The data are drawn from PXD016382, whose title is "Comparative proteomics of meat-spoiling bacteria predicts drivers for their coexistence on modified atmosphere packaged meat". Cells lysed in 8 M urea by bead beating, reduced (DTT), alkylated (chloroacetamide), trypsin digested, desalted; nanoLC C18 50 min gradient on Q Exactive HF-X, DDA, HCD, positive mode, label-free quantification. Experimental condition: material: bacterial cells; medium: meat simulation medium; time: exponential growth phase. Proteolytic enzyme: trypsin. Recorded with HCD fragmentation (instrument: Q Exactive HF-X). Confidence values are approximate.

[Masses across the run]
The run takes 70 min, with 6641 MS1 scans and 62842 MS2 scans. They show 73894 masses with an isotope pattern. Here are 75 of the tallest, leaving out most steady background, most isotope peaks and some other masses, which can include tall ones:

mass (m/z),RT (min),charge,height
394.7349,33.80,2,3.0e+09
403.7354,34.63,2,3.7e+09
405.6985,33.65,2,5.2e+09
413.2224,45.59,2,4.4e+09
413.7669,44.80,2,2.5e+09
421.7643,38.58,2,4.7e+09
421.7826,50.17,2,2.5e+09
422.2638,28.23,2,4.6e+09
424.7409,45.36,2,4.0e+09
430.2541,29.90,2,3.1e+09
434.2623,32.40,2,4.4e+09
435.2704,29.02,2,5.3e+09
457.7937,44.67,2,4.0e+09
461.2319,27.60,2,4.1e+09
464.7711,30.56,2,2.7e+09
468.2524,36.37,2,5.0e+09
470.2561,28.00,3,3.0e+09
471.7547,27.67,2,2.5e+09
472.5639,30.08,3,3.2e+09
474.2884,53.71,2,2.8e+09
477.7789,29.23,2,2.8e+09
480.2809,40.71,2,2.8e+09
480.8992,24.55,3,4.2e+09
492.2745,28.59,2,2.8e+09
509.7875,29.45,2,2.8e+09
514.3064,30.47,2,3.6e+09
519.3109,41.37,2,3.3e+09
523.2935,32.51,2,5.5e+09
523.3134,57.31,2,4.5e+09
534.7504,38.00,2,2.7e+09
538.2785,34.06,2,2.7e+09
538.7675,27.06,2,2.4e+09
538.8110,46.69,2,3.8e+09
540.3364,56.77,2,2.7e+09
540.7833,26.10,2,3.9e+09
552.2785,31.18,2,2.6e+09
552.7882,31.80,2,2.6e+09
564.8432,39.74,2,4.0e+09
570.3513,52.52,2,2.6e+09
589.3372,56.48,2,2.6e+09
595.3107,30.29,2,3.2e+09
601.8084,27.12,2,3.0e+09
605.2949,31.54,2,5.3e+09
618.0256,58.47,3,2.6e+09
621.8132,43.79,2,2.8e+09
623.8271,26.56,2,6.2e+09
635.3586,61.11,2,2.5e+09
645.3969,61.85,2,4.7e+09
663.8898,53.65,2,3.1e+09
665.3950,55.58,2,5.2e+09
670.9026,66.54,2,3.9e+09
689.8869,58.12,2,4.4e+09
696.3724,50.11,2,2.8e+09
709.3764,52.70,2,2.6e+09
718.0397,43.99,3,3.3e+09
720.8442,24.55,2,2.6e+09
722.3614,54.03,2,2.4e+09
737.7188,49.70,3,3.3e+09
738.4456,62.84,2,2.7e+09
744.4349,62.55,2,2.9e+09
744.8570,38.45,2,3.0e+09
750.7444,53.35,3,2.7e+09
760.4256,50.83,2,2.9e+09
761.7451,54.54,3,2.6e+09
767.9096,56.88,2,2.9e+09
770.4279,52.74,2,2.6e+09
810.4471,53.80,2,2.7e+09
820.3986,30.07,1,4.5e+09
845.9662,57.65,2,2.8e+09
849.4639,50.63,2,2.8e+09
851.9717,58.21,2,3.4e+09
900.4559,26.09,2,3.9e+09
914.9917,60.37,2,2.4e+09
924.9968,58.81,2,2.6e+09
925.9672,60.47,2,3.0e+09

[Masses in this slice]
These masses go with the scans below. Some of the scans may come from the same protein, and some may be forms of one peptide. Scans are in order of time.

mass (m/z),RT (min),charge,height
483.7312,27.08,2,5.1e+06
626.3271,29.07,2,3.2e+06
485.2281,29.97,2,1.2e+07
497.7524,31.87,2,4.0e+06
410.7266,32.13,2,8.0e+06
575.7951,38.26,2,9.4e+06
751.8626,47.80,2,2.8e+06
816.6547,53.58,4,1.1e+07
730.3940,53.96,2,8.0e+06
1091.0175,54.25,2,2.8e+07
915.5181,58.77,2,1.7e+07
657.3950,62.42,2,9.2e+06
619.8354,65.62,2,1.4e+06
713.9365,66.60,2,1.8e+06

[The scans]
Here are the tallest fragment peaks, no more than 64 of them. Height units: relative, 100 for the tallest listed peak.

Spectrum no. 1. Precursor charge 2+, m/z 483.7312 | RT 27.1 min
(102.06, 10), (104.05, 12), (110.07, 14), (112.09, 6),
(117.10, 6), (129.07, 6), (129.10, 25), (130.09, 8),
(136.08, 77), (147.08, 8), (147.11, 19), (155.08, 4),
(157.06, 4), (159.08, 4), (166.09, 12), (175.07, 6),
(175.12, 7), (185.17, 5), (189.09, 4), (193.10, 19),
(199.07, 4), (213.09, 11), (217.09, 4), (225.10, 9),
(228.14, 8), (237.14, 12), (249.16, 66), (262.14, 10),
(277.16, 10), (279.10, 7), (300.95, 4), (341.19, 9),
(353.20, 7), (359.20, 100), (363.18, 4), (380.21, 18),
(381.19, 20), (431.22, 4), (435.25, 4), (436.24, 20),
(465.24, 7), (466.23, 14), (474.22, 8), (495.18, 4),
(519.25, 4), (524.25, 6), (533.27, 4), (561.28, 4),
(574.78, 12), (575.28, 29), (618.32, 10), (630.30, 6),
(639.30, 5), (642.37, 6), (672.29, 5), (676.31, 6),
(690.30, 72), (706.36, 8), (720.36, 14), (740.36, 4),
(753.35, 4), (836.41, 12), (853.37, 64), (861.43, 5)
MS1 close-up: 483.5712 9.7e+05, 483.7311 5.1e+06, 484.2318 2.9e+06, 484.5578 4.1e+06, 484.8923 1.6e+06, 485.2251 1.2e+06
Identified fragments: y_1 +K 147.11, y_2 +D 262.14, y_3 +P 359.20, y_4 +D 474.22, y_5 +T 575.28, y_6 +D 690.30, y_7 +Y 853.37, b_2 +IY 277.16, y_1-H2O 129.10, y_1-NH3 130.09, y_3-H2O 341.19, y_6-H2O 672.29, a_2 249.16, internal DT-CO 189.09, internal DT-H2O 199.07, internal DP 213.09, internal DT 217.09, internal YD 279.10, internal YDTD 495.18, Y immonium 136.08
Putative IDs:
  IYDTDPDK: near certain
From: MBL fold metallo-hydrolase (RAK27_14340, A0AAW9K7U0)

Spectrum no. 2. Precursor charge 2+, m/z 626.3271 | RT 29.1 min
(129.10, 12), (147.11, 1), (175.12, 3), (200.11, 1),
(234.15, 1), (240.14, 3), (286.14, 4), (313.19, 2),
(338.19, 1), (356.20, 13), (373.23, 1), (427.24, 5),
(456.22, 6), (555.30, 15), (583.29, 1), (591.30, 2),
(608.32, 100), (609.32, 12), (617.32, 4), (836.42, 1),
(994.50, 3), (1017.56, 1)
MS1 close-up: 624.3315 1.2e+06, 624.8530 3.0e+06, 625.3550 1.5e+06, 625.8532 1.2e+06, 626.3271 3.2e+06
Identified fragments: y_1 +K 147.11, y_7 836.42, y_9 +GT 994.50, b_2-H2O 240.14, b_5-NH3 456.22, prec-H2O^2 617.32
Putative IDs:
  EKGTGVEEQFK: very likely
From: MBL fold metallo-hydrolase (RAK27_14340, A0AAW9K7U0)

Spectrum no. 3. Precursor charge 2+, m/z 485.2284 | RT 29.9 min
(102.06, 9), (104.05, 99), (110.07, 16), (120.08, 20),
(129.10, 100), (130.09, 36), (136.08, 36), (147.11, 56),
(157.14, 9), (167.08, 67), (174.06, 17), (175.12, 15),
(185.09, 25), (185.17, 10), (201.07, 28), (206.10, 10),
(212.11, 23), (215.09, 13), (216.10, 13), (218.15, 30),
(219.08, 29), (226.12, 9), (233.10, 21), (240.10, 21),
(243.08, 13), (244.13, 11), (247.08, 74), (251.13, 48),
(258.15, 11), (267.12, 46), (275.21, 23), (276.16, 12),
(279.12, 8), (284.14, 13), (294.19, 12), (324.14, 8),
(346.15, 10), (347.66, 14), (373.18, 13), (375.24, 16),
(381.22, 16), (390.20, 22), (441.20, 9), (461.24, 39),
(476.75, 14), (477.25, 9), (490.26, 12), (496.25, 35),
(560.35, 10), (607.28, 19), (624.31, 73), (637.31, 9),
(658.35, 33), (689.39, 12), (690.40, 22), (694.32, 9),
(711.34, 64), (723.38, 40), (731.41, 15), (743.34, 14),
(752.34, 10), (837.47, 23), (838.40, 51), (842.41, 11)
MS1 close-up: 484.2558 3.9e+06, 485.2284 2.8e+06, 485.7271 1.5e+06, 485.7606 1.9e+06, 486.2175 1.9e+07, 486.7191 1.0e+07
Identified fragments: y_1 +K 147.11, y_2 +E 276.16, y_3 +N 390.20, y_4 +A 461.24, y_5 +Y 624.31, y_6 +V 723.38, y_7 +D 838.40, b_2 +MD 247.08, b_3 +V 346.15, y_1-H2O 129.10, y_1-NH3 130.09, y_2-H2O 258.15, y_3-NH3 373.18, y_5-NH3 607.28, a_2 219.08, E immonium 102.06, M immonium 104.05, Y immonium 136.08
Putative IDs:
  MDVYANEK: near certain
From: MBL fold metallo-hydrolase (RAK27_14340, A0AAW9K7U0)

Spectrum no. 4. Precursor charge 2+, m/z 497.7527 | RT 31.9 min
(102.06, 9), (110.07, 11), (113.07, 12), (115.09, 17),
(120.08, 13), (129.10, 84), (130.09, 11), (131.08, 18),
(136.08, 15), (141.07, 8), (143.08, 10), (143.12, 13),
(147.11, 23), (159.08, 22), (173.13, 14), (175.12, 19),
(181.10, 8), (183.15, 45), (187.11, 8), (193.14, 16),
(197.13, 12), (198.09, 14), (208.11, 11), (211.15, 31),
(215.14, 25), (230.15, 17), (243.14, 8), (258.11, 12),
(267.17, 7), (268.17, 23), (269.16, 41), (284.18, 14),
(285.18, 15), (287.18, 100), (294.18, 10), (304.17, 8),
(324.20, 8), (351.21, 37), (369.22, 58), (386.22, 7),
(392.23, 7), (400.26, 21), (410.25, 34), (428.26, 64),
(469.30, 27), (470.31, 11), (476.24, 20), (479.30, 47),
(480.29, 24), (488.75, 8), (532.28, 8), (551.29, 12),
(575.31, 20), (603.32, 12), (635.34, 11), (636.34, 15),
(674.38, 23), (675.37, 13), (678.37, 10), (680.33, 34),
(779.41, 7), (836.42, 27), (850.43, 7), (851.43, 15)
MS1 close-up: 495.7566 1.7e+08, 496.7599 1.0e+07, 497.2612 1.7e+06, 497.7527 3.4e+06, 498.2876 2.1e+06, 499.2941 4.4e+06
Identified fragments: y_1 +K 147.11, y_2 +F 294.18, y_4 +EQ 551.29, y_5 +E 680.33, y_6 +V 779.41, y_7 +G 836.42, b_2 +GT 159.08, y_1-H2O 129.10, y_1-NH3 130.09, b_2-H2O 141.07, b_3-H2O 198.09, a_2 131.08, prec-H2O^2 488.75, E immonium 102.06, F immonium 120.08
Putative IDs:
  GTGVEEQFK: near certain
From: MBL fold metallo-hydrolase (RAK27_14340, A0AAW9K7U0)

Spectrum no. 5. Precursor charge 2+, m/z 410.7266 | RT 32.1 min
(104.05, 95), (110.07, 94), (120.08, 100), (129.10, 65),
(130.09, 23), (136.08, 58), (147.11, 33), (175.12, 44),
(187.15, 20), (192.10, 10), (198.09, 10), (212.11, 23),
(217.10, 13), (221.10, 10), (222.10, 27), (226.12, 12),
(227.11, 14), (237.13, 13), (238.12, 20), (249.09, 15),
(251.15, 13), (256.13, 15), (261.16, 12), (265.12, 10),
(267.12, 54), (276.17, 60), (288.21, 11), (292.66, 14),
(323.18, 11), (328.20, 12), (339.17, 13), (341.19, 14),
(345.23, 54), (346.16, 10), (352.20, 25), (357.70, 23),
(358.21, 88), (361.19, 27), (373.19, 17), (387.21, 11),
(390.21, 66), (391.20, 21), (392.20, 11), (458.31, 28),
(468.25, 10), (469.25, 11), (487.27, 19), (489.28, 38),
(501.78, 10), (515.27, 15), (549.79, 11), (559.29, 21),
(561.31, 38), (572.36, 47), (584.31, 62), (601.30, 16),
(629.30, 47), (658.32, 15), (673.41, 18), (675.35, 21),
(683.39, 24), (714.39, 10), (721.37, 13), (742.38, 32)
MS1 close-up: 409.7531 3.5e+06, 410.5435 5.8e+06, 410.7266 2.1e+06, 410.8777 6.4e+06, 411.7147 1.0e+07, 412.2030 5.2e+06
Identified fragments: y_1 +R 175.12, y_2 +I 288.21, y_3 +G 345.23, y_4 +L 458.31, y_5 +N 572.36, y_6 +T 673.41, b_2 +M(ox)T 249.09, y_3-NH3 328.20, b_5-CH4SO 469.25, a_2 221.10, M immonium 104.05
Putative IDs:
  M(ox)TNLGIR: near certain
From: Proline/glycine betaine ABC transporter permease (RAK27_16965, A0AAW9K947)

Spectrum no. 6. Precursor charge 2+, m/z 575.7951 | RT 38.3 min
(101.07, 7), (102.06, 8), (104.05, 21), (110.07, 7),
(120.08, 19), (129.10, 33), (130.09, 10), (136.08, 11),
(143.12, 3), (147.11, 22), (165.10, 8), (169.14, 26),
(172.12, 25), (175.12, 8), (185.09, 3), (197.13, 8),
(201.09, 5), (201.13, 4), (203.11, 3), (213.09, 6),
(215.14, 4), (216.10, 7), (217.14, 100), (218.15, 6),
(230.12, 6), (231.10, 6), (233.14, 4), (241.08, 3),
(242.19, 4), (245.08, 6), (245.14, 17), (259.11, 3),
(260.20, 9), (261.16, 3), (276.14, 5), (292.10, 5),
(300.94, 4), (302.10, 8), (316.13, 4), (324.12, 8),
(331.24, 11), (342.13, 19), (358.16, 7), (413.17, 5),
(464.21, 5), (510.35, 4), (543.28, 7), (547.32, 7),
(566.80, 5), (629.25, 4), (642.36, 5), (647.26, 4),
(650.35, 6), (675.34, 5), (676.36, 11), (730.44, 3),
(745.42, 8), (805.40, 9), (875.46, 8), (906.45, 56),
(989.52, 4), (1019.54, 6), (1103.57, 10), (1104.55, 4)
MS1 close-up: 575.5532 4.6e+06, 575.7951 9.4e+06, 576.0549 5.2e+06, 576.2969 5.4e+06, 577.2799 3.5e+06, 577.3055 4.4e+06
Identified fragments: y_1 +K 147.11, y_2 +L 260.20, y_3 +A 331.24, y_5 +TD 547.32, y_6 +E 676.36, y_7 +E 805.40, y_8 +T 906.45, y_9 +I 1019.54, b_2 +MI 245.14, y_1-H2O 129.10, y_1-NH3 130.09, y_2-H2O 242.19, a_2 217.14, internal IT-H2O 197.13, internal TE-CO 203.11, internal TE-H2O 213.09, internal IT 215.14, internal TE 231.10, E immonium 102.06, M immonium 104.05
Putative IDs:
  MITEETDALK: near certain
From: MBL fold metallo-hydrolase (RAK27_14340, A0AAW9K7U0)

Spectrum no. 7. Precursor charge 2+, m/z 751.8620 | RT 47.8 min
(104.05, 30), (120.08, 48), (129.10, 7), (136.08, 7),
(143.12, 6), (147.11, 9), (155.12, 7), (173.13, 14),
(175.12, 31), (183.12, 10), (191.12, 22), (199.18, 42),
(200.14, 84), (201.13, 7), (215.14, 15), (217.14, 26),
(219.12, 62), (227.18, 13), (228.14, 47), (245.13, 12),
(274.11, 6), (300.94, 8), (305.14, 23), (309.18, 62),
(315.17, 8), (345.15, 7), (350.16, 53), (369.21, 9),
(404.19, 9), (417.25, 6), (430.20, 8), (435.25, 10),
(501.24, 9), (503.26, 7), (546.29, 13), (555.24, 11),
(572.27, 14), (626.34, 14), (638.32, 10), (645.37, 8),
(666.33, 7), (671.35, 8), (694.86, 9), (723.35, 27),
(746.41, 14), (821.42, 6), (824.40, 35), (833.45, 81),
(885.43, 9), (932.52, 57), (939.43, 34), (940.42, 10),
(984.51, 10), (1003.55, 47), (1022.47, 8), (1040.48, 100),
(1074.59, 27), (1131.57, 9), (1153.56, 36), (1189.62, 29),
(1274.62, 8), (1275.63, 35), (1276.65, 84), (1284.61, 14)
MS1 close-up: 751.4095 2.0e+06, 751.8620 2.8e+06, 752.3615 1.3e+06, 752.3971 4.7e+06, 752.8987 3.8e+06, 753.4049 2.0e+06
Identified fragments: y_1 +R 175.12, y_3 +ND 404.19, y_4 +V 503.26, y_5 +Y 666.33, y_6 +G 723.35, y_7 +T 824.40, y_8 +D 939.43, y_9 +T 1040.48, y_10 +I 1153.56, y_11 +M 1284.61, b_2 +FA 219.12, b_3 +M 350.16, y_9-H2O 1022.47, a_2 191.12, internal DTG 274.11, M immonium 104.05, F immonium 120.08, Y immonium 136.08
Putative IDs:
  FAMITDTGYVNDR: near certain
From: MBL fold metallo-hydrolase (RAK27_14340, A0AAW9K7U0)
Apparently also in the isolation window: NLSDAAVSTVEIER, charge 2, m/z 752.40; its peaks: b_2 228.14, b_3 315.17, y_3 417.25, b_4 430.20, b_5 501.24, y_4 546.29, b_6 572.27, b_7 671.35, y_6 746.41, y_7 833.45, y_8 932.52, y_9 1003.55, y_10 1074.59, y_11 1189.62, y_12 1276.65

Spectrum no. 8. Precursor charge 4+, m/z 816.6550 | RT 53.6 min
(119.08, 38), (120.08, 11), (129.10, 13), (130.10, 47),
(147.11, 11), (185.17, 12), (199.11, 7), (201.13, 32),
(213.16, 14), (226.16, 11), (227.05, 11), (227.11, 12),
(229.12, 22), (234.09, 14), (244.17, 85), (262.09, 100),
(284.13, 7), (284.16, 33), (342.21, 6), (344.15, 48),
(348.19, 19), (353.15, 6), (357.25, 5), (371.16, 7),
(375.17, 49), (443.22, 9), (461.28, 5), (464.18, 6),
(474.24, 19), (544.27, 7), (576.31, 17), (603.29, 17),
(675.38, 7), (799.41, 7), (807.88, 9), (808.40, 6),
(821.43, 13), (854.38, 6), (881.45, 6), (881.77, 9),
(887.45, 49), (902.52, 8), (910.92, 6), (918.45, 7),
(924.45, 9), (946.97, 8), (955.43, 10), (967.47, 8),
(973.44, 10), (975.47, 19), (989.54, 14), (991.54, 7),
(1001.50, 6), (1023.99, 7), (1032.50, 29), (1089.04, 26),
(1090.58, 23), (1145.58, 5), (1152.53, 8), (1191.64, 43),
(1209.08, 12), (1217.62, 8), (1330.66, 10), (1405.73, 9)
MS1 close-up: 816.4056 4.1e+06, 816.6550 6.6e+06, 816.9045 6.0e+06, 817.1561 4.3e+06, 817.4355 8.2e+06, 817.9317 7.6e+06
Identified fragments: -
Putative IDs: not identified

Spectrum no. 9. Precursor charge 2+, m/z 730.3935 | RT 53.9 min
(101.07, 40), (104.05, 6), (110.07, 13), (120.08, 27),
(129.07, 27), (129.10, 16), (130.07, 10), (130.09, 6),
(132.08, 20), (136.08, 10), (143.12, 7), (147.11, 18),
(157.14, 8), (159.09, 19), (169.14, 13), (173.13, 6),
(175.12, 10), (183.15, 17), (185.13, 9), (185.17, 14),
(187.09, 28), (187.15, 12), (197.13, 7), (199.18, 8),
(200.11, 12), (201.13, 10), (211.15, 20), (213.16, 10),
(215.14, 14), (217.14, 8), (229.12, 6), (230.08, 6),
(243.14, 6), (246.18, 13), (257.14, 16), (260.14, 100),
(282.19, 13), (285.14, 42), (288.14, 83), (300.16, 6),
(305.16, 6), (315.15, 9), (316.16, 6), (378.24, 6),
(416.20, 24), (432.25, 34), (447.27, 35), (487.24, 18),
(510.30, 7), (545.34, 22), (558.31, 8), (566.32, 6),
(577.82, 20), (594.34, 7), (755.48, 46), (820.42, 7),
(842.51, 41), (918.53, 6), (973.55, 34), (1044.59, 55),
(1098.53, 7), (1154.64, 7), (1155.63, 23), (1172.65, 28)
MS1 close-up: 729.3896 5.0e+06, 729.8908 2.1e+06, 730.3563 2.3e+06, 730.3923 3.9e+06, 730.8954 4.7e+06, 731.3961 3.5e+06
Identified fragments: y_1 +K 147.11, y_2 +V 246.18, y_4 +GE 432.25, y_5 +I 545.34, y_7 +PI 755.48, y_7^2 378.24, y_8 +S 842.51, y_9 +M 973.55, y_10 +A 1044.59, y_11 +Q 1172.65, b_2 +TW 288.14, b_3 +Q 416.20, b_4 +A 487.24, y_1-H2O 129.10, y_1-NH3 130.09, y_11-H2O 1154.64, y_11-NH3 1155.63, y_11-H2O^2 577.82, a_2 260.14, internal PI-CO 183.15, internal QA 200.11, internal EV-CO 201.13, internal PI 211.15, internal EV 229.12, internal IGE 300.16, internal WQ 315.15, internal PIIGE 510.30, Q immonium 101.07, M immonium 104.05, W immonium 159.09
Putative IDs:
  TWQAMSPIIGEVK: near certain
From: MBL fold metallo-hydrolase (RAK27_14340, A0AAW9K7U0)

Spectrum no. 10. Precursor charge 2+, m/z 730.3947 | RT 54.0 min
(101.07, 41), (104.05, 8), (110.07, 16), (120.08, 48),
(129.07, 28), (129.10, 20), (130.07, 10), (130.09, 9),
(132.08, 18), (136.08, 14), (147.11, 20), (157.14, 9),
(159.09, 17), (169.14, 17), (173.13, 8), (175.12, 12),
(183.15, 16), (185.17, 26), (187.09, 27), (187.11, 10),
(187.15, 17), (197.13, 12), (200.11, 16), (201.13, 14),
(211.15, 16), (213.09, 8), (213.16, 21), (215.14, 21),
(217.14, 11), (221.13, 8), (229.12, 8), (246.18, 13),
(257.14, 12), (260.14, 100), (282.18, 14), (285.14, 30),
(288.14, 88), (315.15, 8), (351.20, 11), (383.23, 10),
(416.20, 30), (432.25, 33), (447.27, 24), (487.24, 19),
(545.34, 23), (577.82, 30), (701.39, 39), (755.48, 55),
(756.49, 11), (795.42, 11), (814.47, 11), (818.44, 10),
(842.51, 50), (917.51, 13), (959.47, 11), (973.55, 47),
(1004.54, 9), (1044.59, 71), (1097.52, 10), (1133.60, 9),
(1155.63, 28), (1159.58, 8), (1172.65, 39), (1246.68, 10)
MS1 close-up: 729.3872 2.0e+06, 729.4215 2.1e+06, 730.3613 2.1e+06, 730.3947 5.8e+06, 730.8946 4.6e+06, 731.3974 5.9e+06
Same precursor as scan 9 and at about the same time. The peaks in common include that scan's y_2, y_4, y_5, y_7, y_8, y_9, y_10 and y_11.
Identified fragments: y_1 +K 147.11, y_2 +V 246.18, y_4 +GE 432.25, y_5 +I 545.34, y_7 +PI 755.48, y_8 +S 842.51, y_9 +M 973.55, y_10 +A 1044.59, y_11 +Q 1172.65, b_2 +TW 288.14, b_3 +Q 416.20, b_4 +A 487.24, y_1-H2O 129.10, y_1-NH3 130.09, y_11-NH3 1155.63, y_11-H2O^2 577.82, a_2 260.14, internal PI-CO 183.15, internal QA 200.11, internal EV-CO 201.13, internal PI 211.15, internal EV 229.12, internal WQ 315.15, Q immonium 101.07, M immonium 104.05, W immonium 159.09
Putative IDs:
  TWQAMSPIIGEVK: near certain
From: MBL fold metallo-hydrolase (RAK27_14340, A0AAW9K7U0)

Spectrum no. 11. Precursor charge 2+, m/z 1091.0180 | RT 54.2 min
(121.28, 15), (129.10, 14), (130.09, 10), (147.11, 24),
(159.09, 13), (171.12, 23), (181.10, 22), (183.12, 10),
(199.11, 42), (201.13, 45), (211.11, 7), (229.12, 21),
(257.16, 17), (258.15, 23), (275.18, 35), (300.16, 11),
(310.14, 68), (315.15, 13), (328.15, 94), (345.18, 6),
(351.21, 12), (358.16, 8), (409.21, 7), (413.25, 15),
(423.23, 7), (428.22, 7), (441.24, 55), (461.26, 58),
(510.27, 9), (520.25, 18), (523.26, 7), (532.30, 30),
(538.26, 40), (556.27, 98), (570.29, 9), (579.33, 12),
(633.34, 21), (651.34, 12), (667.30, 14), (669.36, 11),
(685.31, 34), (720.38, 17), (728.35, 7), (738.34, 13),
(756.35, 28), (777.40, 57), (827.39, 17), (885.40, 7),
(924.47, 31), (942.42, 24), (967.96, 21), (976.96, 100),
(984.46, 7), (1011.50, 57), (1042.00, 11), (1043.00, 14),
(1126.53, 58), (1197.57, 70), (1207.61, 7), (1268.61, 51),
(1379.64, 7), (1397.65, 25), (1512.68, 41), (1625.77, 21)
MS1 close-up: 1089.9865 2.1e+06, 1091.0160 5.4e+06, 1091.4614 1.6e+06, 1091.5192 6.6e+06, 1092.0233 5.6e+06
Identified fragments: y_1 +K 147.11, y_2 +Q 275.18, y_3 +W 461.26, y_4 +A 532.30, y_5 +T 633.34, y_6 +S 720.38, y_7 +G 777.40, y_8 +F 924.47, y_9 +S 1011.50, y_10 +D 1126.53, y_11 +A 1197.57, y_12 +A 1268.61, y_13 +E 1397.65, y_14 +D 1512.68, y_15 +L 1625.77, y_18^2 +PTE 976.96, b_2 +EV 229.12, b_5 +PTE 556.27, b_6 +L 669.36, b_9 +DEA 984.46, y_1-H2O 129.10, y_1-NH3 130.09, y_2-H2O 257.16, y_2-NH3 258.15, y_13-H2O 1379.64, y_18-H2O^2 967.96, b_2-H2O 211.11, b_4-H2O 409.21, b_5-H2O 538.26, b_6-H2O 651.34, a_2 201.13, internal PT-CO 171.12, internal PT-H2O 181.10, internal PT 199.11, internal PTE-H2O 310.14, internal WQ 315.15, internal PTE 328.15, internal ELD 358.16, internal PTEL 441.24, internal PTELDE 685.31, W immonium 159.09
Putative IDs:
  EVPTELDEAADSFGSTAWQK: near certain
From: Proline/glycine betaine ABC transporter permease (RAK27_16965, A0AAW9K947)

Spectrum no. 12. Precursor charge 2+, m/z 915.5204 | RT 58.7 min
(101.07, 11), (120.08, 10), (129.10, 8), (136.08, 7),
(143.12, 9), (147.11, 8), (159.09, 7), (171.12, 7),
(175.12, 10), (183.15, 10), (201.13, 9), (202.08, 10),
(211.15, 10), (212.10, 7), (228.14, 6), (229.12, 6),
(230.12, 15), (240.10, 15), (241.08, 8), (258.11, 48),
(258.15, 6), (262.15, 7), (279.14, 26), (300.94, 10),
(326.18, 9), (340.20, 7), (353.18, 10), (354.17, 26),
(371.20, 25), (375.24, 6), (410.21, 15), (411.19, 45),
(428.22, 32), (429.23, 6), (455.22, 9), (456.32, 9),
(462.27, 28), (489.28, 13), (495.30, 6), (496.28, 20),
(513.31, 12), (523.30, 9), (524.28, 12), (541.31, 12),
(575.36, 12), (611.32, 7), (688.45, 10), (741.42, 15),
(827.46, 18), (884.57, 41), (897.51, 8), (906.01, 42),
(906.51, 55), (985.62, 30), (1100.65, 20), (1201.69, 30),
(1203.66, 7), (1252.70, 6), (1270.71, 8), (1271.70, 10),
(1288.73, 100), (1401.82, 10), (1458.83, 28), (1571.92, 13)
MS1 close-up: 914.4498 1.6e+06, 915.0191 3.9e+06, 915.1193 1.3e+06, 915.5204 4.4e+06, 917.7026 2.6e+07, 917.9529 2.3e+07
Identified fragments: -
Putative IDs: none found

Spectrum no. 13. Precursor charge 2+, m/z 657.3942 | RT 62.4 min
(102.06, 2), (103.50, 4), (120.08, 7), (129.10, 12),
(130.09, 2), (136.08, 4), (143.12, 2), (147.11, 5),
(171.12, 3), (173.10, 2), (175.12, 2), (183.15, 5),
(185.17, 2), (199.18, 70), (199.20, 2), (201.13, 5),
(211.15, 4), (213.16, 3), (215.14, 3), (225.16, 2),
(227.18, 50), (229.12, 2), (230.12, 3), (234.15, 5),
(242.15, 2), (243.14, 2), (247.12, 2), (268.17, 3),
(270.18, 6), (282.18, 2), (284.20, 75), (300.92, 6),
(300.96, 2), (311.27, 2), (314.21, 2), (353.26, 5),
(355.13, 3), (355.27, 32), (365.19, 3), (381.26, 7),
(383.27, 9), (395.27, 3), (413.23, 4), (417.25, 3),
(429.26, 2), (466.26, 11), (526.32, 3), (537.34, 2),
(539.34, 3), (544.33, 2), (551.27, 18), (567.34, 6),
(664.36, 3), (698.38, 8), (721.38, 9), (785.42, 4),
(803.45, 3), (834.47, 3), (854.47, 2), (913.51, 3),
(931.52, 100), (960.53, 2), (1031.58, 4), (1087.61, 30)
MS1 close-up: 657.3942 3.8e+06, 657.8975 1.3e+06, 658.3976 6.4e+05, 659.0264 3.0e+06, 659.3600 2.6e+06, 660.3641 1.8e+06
Identified fragments: y_1 +K 147.11, y_2 +S 234.15, y_3 +M 365.19, y_4 +W 551.27, y_5 +I 664.36, y_6 +G 721.38, y_7 +L 834.47, y_8 +P 931.52, y_8^2 466.26, y_10 +GV 1087.61, b_2 +II 227.18, b_3 +G 284.20, b_4 +V 383.27, y_1-H2O 129.10, y_1-NH3 130.09, y_8-H2O 913.51, a_2 199.18, a_4 355.27, internal IG-CO 143.12, internal IG 171.12, internal PL-CO 183.15, internal PL 211.15, internal PLG 268.17, internal IGV 270.18, internal PLGI 381.26, internal PLGIW 567.34, internal PLGIWM 698.38
Putative IDs:
  IIGVPLGIWMSK: near certain
From: Proline/glycine betaine ABC transporter permease (RAK27_16965, A0AAW9K947)

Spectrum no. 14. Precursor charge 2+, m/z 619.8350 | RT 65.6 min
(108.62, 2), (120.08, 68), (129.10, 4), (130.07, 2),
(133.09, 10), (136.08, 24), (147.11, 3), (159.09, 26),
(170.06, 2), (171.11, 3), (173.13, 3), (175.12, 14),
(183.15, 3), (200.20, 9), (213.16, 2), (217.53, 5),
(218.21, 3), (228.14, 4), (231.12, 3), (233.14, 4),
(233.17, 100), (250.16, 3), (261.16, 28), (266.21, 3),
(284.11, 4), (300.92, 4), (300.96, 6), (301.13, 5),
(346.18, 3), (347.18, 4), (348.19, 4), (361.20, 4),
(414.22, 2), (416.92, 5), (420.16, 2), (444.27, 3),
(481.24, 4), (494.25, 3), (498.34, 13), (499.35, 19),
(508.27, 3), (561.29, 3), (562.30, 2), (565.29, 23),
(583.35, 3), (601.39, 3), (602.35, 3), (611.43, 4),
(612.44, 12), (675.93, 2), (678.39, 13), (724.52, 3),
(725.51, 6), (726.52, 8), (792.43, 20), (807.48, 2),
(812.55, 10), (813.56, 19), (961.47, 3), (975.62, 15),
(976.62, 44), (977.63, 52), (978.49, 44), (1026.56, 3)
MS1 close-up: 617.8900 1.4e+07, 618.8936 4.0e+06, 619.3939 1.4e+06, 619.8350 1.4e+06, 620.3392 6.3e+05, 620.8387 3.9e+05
Identified fragments: y_1 +R 175.12, y_2 +W 361.20, y_3 +F 508.27, y_4 +G 565.29, y_5 +L 678.39, y_6 +N 792.43, b_2 +FI 261.16, b_4 +WN 561.29, y_7-NH3 961.47, y_7-NH3^2 481.24, a_2 233.17, internal LG 171.11, internal NL 228.14, internal WN 301.13, internal IWN 414.22, F immonium 120.08, W immonium 159.09
Putative IDs:
  FIWNLGFWR: near certain
From: Proline/glycine betaine ABC transporter permease (RAK27_16965, A0AAW9K947)

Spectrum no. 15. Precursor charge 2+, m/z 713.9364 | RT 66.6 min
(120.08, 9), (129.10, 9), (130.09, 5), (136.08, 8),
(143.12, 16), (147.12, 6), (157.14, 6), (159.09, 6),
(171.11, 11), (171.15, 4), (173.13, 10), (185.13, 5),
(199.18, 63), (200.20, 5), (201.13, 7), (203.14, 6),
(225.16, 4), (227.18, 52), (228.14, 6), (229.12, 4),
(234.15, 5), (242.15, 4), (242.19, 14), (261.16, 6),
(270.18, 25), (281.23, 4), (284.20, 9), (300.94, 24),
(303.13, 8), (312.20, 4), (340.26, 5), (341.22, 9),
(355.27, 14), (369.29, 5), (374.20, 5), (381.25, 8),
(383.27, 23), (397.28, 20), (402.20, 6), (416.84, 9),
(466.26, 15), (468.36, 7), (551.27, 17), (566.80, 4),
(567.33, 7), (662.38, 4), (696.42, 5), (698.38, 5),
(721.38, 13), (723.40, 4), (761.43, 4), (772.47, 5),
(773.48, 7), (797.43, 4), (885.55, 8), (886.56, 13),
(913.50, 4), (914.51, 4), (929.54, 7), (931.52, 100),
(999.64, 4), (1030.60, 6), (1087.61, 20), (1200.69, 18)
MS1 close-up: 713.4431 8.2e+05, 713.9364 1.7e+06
Compared with scan 13, this peptide measures about 113.08 Da heavier. Recurring here: that scan's b_2, y_1, y_2, y_4, y_6, y_8, y_8^2 and y_10. Shifted by that mass: scan 13's b_3 to 397.28 (b_4 here).
Identified fragments: y_1 +K 147.12, y_2 +S 234.15, y_4 +WM 551.27, y_6 +GI 721.38, y_8 +PL 931.52, y_8^2 466.26, y_9 +V 1030.60, y_10 +G 1087.61, y_11 +I 1200.69, b_2 +LI 227.18, b_3 +I 340.26, b_4 +G 397.28, y_1-H2O 129.10, y_1-NH3 130.09, y_8-H2O 913.50, a_2 199.18, a_4 369.29, internal IG-CO 143.12, internal IG 171.11, internal IGV 270.18, internal IIG 284.20, internal PLGI 381.25, internal IIGV 383.27, internal PLGIW 567.33, internal PLGIWM 698.38, W immonium 159.09
Putative IDs:
  LIIGVPLGIWMSK: near certain
From: Proline/glycine betaine ABC transporter permease (RAK27_16965, A0AAW9K947)

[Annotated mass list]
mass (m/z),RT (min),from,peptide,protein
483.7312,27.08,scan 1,IYDTDPDK,MBL fold metallo-hydrolase (A0AAW9K7U0)
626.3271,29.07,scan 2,EKGTGVEEQFK,MBL fold metallo-hydrolase (A0AAW9K7U0)
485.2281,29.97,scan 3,MDVYANEK,MBL fold metallo-hydrolase (A0AAW9K7U0)
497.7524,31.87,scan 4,GTGVEEQFK,MBL fold metallo-hydrolase (A0AAW9K7U0)
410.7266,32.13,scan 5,M(ox)TNLGIR,Proline/glycine betaine ABC transporter permease (A0AAW9K947)
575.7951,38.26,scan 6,MITEETDALK,MBL fold metallo-hydrolase (A0AAW9K7U0)
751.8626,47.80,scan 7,FAMITDTGYVNDR,MBL fold metallo-hydrolase (A0AAW9K7U0)
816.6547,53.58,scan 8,unknown,-
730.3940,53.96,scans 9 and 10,TWQAMSPIIGEVK,MBL fold metallo-hydrolase (A0AAW9K7U0)
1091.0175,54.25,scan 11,EVPTELDEAADSFGSTAWQK,Proline/glycine betaine ABC transporter permease (A0AAW9K947)
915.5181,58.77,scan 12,unknown,-
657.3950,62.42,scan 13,IIGVPLGIWMSK,Proline/glycine betaine ABC transporter permease (A0AAW9K947)
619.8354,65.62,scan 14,FIWNLGFWR,Proline/glycine betaine ABC transporter permease (A0AAW9K947)
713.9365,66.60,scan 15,LIIGVPLGIWMSK,Proline/glycine betaine ABC transporter permease (A0AAW9K947)

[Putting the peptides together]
- Scans 1, 2, 3, 4, 6, 7, 9 and 10: 7 peptides of MBL fold metallo-hydrolase (RAK27_14340, A0AAW9K7U0). These scans cover residues 1-10, 82-102, 146-158 and 245-263 of its 270 residues.
- Scans 5, 11, 13, 14 and 15: 5 peptides of Proline/glycine betaine ABC transporter permease (RAK27_16965, A0AAW9K947). These scans cover residues 83-91, 108-120 and 173-199 of its 282 residues.